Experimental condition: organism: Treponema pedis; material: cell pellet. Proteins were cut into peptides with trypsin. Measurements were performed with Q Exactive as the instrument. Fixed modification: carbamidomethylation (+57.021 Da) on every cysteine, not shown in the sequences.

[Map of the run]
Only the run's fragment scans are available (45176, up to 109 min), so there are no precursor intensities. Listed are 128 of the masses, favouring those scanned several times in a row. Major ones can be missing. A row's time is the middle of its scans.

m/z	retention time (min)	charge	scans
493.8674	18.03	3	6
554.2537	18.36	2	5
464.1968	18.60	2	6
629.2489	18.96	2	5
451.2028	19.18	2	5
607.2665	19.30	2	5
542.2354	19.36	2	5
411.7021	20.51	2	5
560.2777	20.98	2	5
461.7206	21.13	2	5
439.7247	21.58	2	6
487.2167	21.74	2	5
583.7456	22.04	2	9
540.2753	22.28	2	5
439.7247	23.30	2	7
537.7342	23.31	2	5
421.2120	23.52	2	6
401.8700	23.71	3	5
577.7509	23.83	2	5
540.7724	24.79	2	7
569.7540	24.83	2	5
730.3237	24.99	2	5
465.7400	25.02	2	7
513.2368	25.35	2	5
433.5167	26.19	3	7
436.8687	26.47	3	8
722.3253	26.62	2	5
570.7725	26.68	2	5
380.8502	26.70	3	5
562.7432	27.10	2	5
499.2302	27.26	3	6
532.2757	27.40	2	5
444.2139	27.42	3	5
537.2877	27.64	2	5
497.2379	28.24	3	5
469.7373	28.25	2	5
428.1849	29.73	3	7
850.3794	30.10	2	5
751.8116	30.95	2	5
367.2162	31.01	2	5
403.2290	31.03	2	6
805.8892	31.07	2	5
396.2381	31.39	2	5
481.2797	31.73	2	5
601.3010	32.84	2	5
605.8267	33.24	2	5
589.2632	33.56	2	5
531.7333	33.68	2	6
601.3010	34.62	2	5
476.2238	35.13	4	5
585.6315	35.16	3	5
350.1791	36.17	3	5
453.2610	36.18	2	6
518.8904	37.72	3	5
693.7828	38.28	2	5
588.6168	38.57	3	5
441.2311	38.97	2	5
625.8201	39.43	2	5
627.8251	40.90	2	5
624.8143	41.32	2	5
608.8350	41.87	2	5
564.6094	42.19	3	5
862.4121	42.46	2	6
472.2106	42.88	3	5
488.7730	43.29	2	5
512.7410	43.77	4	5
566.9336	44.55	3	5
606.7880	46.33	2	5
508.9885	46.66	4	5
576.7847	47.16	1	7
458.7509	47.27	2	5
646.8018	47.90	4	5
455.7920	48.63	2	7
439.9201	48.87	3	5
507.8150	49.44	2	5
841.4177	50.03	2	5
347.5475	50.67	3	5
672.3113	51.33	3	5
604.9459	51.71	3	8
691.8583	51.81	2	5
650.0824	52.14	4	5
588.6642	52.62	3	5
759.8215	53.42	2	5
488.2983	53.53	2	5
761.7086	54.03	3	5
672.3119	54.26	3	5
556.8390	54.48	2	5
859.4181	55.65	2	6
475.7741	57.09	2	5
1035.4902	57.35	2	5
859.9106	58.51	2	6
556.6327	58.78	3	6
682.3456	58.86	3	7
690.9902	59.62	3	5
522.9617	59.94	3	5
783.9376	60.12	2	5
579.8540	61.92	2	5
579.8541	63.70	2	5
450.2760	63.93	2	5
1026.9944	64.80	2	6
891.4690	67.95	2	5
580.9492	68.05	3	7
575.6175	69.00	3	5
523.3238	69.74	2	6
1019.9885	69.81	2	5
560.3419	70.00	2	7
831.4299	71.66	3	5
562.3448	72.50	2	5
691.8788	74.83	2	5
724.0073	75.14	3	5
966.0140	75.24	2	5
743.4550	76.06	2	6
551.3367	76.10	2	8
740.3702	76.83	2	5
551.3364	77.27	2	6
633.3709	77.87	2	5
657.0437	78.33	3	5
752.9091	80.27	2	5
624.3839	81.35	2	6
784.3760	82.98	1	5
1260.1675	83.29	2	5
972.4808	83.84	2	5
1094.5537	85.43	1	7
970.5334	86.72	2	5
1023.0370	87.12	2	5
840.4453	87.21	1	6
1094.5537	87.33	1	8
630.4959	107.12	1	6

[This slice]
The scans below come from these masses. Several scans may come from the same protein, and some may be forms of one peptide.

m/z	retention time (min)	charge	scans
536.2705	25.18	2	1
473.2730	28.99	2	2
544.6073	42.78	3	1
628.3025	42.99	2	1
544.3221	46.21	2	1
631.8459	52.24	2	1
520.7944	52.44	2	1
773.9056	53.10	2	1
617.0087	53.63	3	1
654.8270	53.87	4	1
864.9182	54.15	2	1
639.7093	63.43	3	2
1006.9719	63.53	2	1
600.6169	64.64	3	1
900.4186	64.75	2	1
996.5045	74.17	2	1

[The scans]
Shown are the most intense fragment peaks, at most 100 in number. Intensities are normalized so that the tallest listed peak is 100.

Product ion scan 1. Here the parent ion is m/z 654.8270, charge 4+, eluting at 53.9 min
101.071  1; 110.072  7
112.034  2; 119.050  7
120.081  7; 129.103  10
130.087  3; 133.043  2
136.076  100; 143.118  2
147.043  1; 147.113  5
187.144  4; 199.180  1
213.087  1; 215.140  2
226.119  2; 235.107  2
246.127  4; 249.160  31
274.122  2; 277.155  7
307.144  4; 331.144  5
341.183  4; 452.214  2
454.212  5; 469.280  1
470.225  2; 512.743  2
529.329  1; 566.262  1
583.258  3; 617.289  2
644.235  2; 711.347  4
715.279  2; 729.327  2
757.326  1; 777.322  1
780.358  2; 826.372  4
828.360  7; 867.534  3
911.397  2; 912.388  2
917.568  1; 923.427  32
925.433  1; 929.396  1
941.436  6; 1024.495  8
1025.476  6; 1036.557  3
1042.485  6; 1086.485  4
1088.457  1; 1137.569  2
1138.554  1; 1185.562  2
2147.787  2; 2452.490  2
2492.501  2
Leading candidate: YLIDNNHYALTIVYPDKEFCK
Probability: 0.99
From: M16 family peptidase (TPE_0403, S6A7Y6, Treponema pedis)
Identified fragments: 110.072: immonium H, 120.081: immonium F, 129.103: y1-H2O, 130.087: y1-NH3, 133.043: immonium C(cam), 136.076: immonium Y, 147.113: y1, 187.144: internal LT-CO, 213.087: internal PD, 215.140: internal LT, 235.107: internal YA, 249.160: a2, 277.155: b2, 307.144: y2, 341.183: internal PDK, 454.212: y3, 470.225: internal PDKE, 583.258: y4, 617.289: internal PDKEF, 711.347: y5, 777.322: internal PDKEFC, 826.372: y6, 923.427: y7, 1086.485: y8, 1185.562: y9

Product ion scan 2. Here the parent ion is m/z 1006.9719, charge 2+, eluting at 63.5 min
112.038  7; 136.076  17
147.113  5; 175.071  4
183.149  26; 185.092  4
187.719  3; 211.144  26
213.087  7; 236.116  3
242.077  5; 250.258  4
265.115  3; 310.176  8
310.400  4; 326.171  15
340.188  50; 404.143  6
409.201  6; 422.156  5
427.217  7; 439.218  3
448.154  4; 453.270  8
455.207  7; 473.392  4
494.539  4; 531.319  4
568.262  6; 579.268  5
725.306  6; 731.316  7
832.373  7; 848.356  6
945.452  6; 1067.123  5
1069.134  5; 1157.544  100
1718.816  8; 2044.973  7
Leading candidate: DSGGSPLEIPDLTYEEYK
Probability: 0.99
From: M16 family peptidase (TPE_0403, S6A7Y6, Treponema pedis)
Identified fragments: 136.076: immonium Y, 147.113: y1, 175.071: a2, 183.149: internal PL-CO, 185.092: internal SP, 211.144: internal PL, 213.087: internal PD, 242.077: b3-H2O, 310.176: y2, 326.171: internal IPD, 340.188: internal PLE, 404.143: b5, 422.156: internal YEE, 427.217: internal SPLE, 439.218: y3, 453.270: internal PLEI, 568.262: y4, 579.268: y9 2+, 725.306: b8-H2O, 731.316: y5, 832.373: y6, 945.452: y7, 1157.544: y9

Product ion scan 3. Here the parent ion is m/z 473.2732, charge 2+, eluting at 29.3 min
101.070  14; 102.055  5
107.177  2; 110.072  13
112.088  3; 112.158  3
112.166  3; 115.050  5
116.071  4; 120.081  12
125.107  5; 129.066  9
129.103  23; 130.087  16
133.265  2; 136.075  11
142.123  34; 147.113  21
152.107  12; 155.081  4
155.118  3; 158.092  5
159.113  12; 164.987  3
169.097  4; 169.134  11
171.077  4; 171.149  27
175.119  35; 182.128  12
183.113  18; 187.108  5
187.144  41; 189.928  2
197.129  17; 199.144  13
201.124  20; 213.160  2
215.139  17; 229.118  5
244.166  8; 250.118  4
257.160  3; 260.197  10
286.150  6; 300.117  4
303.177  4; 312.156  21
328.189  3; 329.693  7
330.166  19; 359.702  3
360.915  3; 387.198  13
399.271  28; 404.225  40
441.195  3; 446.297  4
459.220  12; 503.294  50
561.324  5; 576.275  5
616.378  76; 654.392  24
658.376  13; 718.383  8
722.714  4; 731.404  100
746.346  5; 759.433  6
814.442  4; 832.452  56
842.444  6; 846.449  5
Leading candidate: LTDLVTQR
Probability: 0.99
From: M16 family peptidase (TPE_0403, S6A7Y6, Treponema pedis)
Identified fragments: 101.070: immonium Q, 112.088: immonium R-NH3, 158.092: y1-NH3, 175.119: y1, 183.113: internal VT-H2O, 187.144: a2, 197.129: b2-H2O, 201.124: internal VT, 213.160: internal LV, 215.139: b2, 229.118: internal DL, 286.150: y2-NH3, 303.177: y2, 312.156: b3-H2O, 328.189: internal DLV, 330.166: b3, 387.198: y3-NH3, 404.225: y3, 503.294: y4, 616.378: y5, 731.404: y6, 814.442: y7-H2O, 832.452: y7

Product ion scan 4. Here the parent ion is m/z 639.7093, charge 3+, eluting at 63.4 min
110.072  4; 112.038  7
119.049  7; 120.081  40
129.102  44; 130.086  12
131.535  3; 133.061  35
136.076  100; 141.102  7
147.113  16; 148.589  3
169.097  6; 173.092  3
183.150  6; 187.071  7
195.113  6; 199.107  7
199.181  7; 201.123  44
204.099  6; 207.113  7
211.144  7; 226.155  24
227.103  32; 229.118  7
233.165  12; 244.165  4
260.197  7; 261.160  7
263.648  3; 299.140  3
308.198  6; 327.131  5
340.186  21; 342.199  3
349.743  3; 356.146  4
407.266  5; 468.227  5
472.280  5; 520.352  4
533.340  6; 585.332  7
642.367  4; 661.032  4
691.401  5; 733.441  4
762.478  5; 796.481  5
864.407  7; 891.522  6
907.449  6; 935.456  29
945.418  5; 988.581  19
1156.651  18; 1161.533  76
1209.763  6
Leading candidate: DLPPLPKPAPEELIFIK
Probability: 0.99
From: M16 family peptidase (TPE_0403, S6A7Y6, Treponema pedis)
Identified fragments: 120.081: immonium F, 129.102: y1-H2O, 130.086: y1-NH3, 147.113: y1, 201.123: a2, 229.118: b2, 260.197: y2, 308.198: internal LPP, 356.146: internal PEE, 407.266: y3, 520.352: y4, 691.401: y12 2+, 762.478: y6, 796.481: y14 2+, 891.522: y7, 988.581: y8, 1156.651: y10

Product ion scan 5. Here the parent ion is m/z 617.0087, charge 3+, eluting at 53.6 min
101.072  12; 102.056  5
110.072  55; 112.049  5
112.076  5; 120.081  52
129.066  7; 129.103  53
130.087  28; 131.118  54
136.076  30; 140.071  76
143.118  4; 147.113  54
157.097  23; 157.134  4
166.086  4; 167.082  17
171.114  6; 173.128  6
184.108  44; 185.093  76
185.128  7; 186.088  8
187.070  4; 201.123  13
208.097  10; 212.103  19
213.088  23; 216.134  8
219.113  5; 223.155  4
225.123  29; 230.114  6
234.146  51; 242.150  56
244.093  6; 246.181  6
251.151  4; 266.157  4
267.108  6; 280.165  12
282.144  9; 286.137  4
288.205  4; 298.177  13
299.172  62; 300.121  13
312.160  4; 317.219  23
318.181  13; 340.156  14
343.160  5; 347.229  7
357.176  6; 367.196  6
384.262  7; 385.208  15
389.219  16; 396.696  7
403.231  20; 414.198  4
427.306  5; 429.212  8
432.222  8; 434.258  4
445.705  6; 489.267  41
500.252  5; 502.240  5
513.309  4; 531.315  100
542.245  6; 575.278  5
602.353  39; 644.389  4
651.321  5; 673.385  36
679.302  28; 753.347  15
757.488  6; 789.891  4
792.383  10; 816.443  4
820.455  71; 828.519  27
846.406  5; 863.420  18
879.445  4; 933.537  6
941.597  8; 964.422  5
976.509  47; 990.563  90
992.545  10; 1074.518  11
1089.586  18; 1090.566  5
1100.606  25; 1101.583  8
Leading candidate: QTPDSLEHLALIPSISK
Probability: 0.99
From: M16 family peptidase (TPE_0403, S6A7Y6, Treponema pedis)
Identified fragments: 101.072: a1, 102.056: immonium E, 110.072: immonium H, 129.103: y1-H2O, 130.087: y1-NH3, 147.113: y1, 212.103: b2-H2O, 213.088: b2-NH3, 216.134: y2-H2O, 230.114: b2, 234.146: y2, 266.157: y5 2+, 280.165: internal IPS-H2O, 298.177: internal IPS, 299.172: a3, 300.121: internal PDS, 347.229: y3, 385.208: internal PSIS, 434.258: y4, 445.705: b8-H2O 2+, 502.240: b9-H2O 2+, 513.309: y5-H2O, 531.315: y5, 542.245: internal PDSLE, 644.389: y6, 679.302: internal PDSLEH, 753.347: b7-H2O, 757.488: y7, 828.519: y8, 941.597: y9, 1074.518: b10-H2O

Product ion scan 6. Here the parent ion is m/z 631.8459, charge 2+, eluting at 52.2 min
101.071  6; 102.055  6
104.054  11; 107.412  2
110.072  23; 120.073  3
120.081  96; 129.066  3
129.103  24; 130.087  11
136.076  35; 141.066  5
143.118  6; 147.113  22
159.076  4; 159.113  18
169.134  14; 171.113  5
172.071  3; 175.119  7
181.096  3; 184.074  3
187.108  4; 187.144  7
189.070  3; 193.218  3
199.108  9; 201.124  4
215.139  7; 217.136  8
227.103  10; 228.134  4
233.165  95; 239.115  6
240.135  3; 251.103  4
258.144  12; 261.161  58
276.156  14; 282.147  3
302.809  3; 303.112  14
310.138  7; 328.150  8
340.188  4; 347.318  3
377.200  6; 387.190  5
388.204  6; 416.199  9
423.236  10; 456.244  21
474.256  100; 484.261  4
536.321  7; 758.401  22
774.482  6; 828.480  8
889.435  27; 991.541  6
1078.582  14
Leading candidate: IFLMGNIPTEK
Probability: 0.99
From: M16 family peptidase (TPE_0403, S6A7Y6, Treponema pedis)
Identified fragments: 102.055: immonium E, 104.054: immonium M, 120.081: immonium F, 129.103: y1-H2O, 130.087: y1-NH3, 147.113: y1, 171.113: internal PT-CO, 172.071: internal GN, 181.096: internal PT-H2O, 189.070: internal MG, 199.108: internal PT, 228.134: internal NI, 233.165: a2, 258.144: y2-H2O, 261.161: b2, 276.156: y2, 303.112: internal MGN, 310.138: internal PTE-H2O, 328.150: internal PTE, 377.200: y3, 416.199: internal LMGN, 456.244: y4-H2O, 474.256: y4, 758.401: y7, 889.435: y8

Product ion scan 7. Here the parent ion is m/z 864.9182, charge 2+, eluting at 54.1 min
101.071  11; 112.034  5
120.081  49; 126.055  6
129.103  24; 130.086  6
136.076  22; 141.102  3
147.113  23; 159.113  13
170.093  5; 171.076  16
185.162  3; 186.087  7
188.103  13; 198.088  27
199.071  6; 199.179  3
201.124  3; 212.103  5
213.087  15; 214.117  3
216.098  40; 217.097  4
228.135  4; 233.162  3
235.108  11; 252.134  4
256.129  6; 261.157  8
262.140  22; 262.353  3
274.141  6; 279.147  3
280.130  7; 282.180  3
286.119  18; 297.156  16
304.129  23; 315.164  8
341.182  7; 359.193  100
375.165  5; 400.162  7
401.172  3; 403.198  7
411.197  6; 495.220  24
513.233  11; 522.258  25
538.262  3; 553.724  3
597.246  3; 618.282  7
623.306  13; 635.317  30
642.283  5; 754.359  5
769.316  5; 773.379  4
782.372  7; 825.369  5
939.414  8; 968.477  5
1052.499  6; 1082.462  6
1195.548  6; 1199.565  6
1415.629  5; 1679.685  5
Leading candidate: QSVNTFLNAMTYPDK
Probability: 0.99
From: M16 family peptidase (TPE_0403, S6A7Y6, Treponema pedis)
Identified fragments: 101.071: a1, 120.081: immonium F, 129.103: y1-H2O, 130.086: y1-NH3, 136.076: immonium Y, 147.113: y1, 186.087: internal NA, 188.103: a2, 198.088: b2-H2O, 199.071: b2-NH3, 213.087: internal PD, 214.117: internal VN, 216.098: b2, 228.135: internal LN, 262.140: y2, 297.156: b3-H2O, 315.164: b3, 341.182: y3-H2O, 359.193: y3, 411.197: b4-H2O, 513.233: b5-NH3, 522.258: y4, 623.306: y5, 754.359: y6, 773.379: b7-NH3, 825.369: y7, 939.414: y8, 1052.499: y9, 1199.565: y10

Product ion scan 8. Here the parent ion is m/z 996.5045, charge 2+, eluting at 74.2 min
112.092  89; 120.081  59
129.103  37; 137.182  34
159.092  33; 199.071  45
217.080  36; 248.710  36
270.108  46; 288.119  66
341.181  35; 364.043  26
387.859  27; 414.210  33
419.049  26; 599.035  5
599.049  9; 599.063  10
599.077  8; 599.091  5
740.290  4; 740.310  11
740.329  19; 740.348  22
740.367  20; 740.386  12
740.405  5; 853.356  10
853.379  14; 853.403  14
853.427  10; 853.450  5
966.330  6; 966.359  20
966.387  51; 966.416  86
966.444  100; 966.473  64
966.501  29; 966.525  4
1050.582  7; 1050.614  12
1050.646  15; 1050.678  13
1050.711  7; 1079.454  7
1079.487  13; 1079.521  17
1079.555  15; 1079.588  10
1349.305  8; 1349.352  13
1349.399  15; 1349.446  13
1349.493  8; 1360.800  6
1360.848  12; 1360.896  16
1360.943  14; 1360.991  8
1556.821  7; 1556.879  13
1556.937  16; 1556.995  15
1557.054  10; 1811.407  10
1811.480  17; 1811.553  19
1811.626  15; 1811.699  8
Leading candidate: ESAVLNWLLPETFDTEK
Probability: 0.90
From: M16 family peptidase (TPE_0403, S6A7Y6, Treponema pedis)
Identified fragments: 120.081: immonium F, 129.103: y1-H2O, 159.092: immonium W, 199.071: b2-H2O, 217.080: b2, 270.108: b3-H2O, 288.119: b3, 414.210: internal LNW, 740.348: y6, 966.444: y8, 1079.521: y9

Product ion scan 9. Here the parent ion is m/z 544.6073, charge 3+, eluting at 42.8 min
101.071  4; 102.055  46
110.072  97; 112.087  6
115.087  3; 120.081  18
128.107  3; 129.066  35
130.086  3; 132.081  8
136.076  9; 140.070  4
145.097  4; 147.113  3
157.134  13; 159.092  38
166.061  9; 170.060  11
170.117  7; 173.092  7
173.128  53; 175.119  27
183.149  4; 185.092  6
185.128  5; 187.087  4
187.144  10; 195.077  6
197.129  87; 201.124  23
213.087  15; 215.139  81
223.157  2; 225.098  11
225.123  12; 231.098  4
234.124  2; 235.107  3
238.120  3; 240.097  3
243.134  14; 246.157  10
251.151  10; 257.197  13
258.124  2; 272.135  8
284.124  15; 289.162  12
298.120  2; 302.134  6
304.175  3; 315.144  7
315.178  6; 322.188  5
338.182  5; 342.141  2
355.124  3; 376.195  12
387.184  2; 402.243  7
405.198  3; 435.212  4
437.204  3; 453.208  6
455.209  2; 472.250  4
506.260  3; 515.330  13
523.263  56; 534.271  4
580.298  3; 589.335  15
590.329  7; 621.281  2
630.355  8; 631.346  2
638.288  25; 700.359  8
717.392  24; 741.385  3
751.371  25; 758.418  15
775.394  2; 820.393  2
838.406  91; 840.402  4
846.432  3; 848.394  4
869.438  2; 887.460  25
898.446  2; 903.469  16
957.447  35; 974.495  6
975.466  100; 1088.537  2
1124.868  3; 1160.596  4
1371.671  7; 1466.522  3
Leading candidate: EIETAIHSIDFSNR
Probability: 0.99
From: M16 family peptidase (TPE_0403, S6A7Y6, Treponema pedis)
Identified fragments: 102.055: a1, 110.072: immonium H, 112.087: immonium R-NH3, 120.081: immonium F, 145.097: internal TA-CO, 157.134: internal AI-CO, 173.092: internal TA, 175.119: y1, 185.128: internal AI, 213.087: internal ET-H2O, 215.139: a2, 223.157: internal IH-CO, 225.098: internal HS, 225.123: b2-H2O, 231.098: internal ET, 235.107: internal FS, 243.134: b2, 251.151: internal IH, 272.135: y2-NH3, 284.124: internal ETA-H2O, 289.162: y2, 302.134: internal ETA, 322.188: internal AIH, 338.182: internal IHS, 376.195: y3, 453.208: internal HSID, 455.209: b4-H2O, 523.263: y4, 580.298: y10 2+, 638.288: y5, 751.371: y6, 820.393: y7-H2O, 838.406: y7, 957.447: y8-H2O, 975.466: y8, 1371.671: y12-H2O
Apparently also in the isolation window: SLEQDLLNR [z=2] - 201.124: b2, 402.243: y3, 515.330: y4, 630.355: y5, 758.418: y6, 887.460: y7

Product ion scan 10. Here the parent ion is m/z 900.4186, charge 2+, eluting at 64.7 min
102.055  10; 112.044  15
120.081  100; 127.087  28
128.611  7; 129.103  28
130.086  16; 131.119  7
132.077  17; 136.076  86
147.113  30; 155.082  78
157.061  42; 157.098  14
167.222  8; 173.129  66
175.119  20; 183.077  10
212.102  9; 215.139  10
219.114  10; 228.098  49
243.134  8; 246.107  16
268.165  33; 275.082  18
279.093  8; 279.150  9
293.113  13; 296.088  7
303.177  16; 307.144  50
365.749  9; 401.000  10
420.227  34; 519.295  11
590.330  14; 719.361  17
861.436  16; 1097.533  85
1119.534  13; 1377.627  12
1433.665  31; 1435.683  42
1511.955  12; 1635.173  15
Leading candidate: SSAFGTMEQAAEAVLCK
Probability: 0.99
From: M16 family peptidase (TPE_0403, S6A7Y6, Treponema pedis)
Identified fragments: 102.055: immonium E, 120.081: immonium F, 129.103: y1-H2O, 130.086: y1-NH3, 147.113: y1, 157.061: b2-H2O, 228.098: b3-H2O, 246.107: b3, 307.144: y2, 420.227: y3, 519.295: y4, 590.330: y5, 719.361: y6, 861.436: y8

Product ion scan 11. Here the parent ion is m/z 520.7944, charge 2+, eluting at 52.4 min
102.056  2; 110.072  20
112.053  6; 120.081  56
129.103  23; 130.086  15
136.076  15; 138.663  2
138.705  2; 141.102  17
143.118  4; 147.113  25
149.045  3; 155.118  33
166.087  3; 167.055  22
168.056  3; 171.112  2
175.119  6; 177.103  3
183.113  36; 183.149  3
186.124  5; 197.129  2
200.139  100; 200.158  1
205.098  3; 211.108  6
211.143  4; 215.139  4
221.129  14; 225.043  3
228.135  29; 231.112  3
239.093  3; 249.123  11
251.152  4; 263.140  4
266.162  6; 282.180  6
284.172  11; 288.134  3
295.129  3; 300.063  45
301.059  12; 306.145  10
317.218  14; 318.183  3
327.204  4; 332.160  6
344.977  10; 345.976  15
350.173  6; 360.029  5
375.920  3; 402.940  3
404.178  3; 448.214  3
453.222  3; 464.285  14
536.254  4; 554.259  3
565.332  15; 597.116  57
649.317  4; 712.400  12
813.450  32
Leading candidate: NITFTFGIK
Probability: 0.99
From: M16 family peptidase (TPE_0403, S6A7Y6, Treponema pedis)
Identified fragments: 120.081: immonium F, 129.103: y1-H2O, 130.086: y1-NH3, 147.113: y1, 200.139: a2, 211.108: b2-NH3, 228.135: b2, 288.134: internal TFG-H2O, 306.145: internal TFG, 317.218: y3, 318.183: internal FGI, 332.160: internal TFT-H2O, 350.173: internal TFT, 464.285: y4, 565.332: y5, 712.400: y6, 813.450: y7

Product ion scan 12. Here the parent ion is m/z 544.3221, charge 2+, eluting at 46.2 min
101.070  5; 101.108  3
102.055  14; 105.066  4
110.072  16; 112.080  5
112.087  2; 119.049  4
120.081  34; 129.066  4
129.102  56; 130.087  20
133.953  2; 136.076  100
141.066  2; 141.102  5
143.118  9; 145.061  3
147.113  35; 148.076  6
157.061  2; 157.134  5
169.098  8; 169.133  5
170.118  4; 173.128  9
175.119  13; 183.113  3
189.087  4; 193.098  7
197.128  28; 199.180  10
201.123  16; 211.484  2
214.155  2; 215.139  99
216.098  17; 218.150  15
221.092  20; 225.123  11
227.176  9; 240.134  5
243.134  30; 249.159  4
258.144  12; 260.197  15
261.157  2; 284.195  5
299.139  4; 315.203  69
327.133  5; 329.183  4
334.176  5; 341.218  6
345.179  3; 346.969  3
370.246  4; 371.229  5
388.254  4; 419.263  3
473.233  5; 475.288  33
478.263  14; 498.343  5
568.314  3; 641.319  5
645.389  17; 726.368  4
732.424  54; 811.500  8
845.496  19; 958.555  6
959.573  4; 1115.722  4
Leading candidate: ELLSGISQLK
Probability: 0.99
From: M16 family peptidase (TPE_0403, S6A7Y6, Treponema pedis)
Identified fragments: 101.070: immonium Q, 101.108: immonium K, 102.055: a1, 129.102: y1-H2O, 130.087: y1-NH3, 147.113: y1, 215.139: a2, 225.123: b2-H2O, 240.134: internal LSG-H2O, 243.134: b2, 258.144: internal LSG, 260.197: y2, 329.183: internal ISQ, 345.179: internal SGIS, 370.246: y3-H2O, 371.229: y3-NH3, 388.254: y3, 475.288: y4, 645.389: y6, 732.424: y7

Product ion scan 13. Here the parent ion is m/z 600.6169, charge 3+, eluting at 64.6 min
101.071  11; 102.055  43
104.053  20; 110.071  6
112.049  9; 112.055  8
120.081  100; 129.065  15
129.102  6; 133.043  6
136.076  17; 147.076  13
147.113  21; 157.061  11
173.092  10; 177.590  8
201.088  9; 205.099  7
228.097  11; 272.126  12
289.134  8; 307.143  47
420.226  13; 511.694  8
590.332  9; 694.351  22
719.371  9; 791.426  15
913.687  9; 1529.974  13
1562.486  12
The same neutral mass as scan 10, in a different charge state and at about the same time. The peaks in common include that scan's y1, y2, y3, y5 and y6.
Leading candidate: SSAFGTMEQAAEAVLCK
Probability: 0.90
From: M16 family peptidase (TPE_0403, S6A7Y6, Treponema pedis)
Identified fragments: 101.071: immonium Q, 102.055: immonium E, 104.053: immonium M, 120.081: immonium F, 129.102: y1-H2O, 133.043: immonium C(cam), 147.076: a2, 147.113: y1, 157.061: b2-H2O, 173.092: internal AE-CO, 201.088: internal AE, 228.097: b3-H2O, 289.134: y2-H2O, 307.143: y2, 420.226: y3, 590.332: y5, 719.371: y6

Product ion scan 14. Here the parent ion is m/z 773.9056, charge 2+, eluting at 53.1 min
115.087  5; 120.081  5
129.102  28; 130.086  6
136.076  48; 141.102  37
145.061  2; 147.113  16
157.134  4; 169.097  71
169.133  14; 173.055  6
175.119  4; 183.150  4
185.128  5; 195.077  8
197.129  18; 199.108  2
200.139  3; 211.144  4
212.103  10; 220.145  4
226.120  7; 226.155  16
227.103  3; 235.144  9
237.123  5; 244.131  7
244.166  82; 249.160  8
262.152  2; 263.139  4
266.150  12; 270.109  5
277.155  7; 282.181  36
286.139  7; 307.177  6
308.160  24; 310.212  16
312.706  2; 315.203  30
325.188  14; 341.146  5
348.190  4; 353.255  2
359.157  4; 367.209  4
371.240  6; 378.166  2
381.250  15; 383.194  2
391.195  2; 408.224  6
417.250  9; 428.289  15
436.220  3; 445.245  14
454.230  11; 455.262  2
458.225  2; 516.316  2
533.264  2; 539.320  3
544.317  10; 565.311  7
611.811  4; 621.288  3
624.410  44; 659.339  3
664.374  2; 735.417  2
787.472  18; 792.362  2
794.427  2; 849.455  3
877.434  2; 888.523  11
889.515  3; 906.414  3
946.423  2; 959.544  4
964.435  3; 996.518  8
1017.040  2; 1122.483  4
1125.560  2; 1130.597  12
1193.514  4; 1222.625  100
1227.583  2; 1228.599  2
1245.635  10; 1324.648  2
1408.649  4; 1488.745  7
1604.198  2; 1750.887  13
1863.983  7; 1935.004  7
Leading candidate: NPLPEFNAVGVYAR
Probability: 0.99
From: M16 family peptidase (TPE_0403, S6A7Y6, Treponema pedis)
Identified fragments: 120.081: immonium F, 136.076: immonium Y, 175.119: y1, 195.077: b2-NH3, 212.103: b2, 307.177: b3-H2O, 308.160: b3-NH3, 325.188: b3, 391.195: internal GVYA, 533.264: b5-H2O, 565.311: y5, 611.811: y11 2+, 659.339: y12-H2O 2+, 664.374: y6, 735.417: y7, 849.455: y8, 996.518: y9, 1125.560: y10, 1222.625: y11
Apparently also in the isolation window: GDLPALYVDKDGNATYPVLAPK [z=3] - 147.113: y1, 173.055: b2, 244.166: y2, 286.139: b3, 315.203: y3, 383.194: b4, 428.289: y4, 454.230: b5, 624.410: y6, 787.472: y7, 888.523: y8, 1750.887: y16, 1863.983: y17

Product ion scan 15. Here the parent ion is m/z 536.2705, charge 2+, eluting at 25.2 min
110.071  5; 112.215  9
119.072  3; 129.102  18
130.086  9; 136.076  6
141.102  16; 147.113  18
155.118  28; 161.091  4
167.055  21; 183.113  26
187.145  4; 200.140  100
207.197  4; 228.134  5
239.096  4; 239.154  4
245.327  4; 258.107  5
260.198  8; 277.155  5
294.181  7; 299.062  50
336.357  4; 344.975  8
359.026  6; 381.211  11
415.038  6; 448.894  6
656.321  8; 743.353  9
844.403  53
Leading candidate: NITSSTSSFK
Probability: 0.99
From: M16 family peptidase (TPE_0403, S6A7Y6, Treponema pedis)
Identified fragments: 129.102: y1-H2O, 130.086: y1-NH3, 147.113: y1, 200.140: a2, 228.134: b2, 277.155: y2-NH3, 294.181: y2, 381.211: y3, 656.321: y6, 743.353: y7, 844.403: y8

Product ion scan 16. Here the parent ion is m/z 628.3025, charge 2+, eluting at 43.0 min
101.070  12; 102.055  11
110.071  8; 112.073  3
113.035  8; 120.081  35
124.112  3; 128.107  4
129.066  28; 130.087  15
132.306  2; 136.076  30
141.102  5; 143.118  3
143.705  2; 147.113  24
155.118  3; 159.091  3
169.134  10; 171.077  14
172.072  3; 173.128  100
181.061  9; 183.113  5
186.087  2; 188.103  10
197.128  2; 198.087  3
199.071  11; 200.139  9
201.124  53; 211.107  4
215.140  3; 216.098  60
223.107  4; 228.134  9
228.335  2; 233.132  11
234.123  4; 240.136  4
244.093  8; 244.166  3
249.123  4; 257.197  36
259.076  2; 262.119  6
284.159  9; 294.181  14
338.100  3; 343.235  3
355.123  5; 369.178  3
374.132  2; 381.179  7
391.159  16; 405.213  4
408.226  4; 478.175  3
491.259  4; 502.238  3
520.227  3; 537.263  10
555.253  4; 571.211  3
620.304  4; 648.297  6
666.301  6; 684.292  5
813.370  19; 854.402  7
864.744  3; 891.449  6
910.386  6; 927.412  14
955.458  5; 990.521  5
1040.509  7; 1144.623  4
Leading candidate: TNLNFENEFK
Probability: 0.99
From: M16 family peptidase (TPE_0403, S6A7Y6, Treponema pedis)
Identified fragments: 102.055: immonium E, 120.081: immonium F, 130.087: y1-NH3, 147.113: y1, 188.103: a2, 198.087: b2-H2O, 199.071: b2-NH3, 216.098: b2, 294.181: y2, 391.159: internal NFE, 405.213: y3-H2O, 537.263: y4, 648.297: y5-H2O, 666.301: y5, 813.370: y6, 910.386: y7-NH3, 927.412: y7, 1040.509: y8

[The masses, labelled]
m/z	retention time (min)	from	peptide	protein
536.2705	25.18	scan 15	NITSSTSSFK	M16 family peptidase (S6A7Y6)
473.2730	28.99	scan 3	LTDLVTQR	M16 family peptidase (S6A7Y6)
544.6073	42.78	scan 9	EIETAIHSIDFSNR	M16 family peptidase (S6A7Y6)
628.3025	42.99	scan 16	TNLNFENEFK	M16 family peptidase (S6A7Y6)
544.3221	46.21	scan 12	ELLSGISQLK	M16 family peptidase (S6A7Y6)
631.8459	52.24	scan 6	IFLMGNIPTEK	M16 family peptidase (S6A7Y6)
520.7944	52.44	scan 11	NITFTFGIK	M16 family peptidase (S6A7Y6)
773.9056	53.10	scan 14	NPLPEFNAVGVYAR	M16 family peptidase (S6A7Y6)
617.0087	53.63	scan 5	QTPDSLEHLALIPSISK	M16 family peptidase (S6A7Y6)
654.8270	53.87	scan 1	YLIDNNHYALTIVYPDKEFCK	M16 family peptidase (S6A7Y6)
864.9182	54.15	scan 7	QSVNTFLNAMTYPDK	M16 family peptidase (S6A7Y6)
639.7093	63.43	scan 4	DLPPLPKPAPEELIFIK	M16 family peptidase (S6A7Y6)
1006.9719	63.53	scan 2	DSGGSPLEIPDLTYEEYK	M16 family peptidase (S6A7Y6)
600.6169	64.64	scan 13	SSAFGTMEQAAEAVLCK	M16 family peptidase (S6A7Y6)
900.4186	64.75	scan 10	SSAFGTMEQAAEAVLCK	M16 family peptidase (S6A7Y6)
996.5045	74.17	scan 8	ESAVLNWLLPETFDTEK	M16 family peptidase (S6A7Y6)

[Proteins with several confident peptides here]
- Scans 1, 2, 3, 4, 5, 6, 7, 8, 9, 10, 11, 12, 13, 14, 15 and 16: 15 peptides of M16 family peptidase (TPE_0403, S6A7Y6, Treponema pedis). These scans cover residues 14-27, 88-102, 189-206, 220-230, 279-295, 339-347, 377-390, 448-468, 505-521, 523-539, 672-679, 711-720, 775-784, 790-799 and 826-842 of its 1003 residues.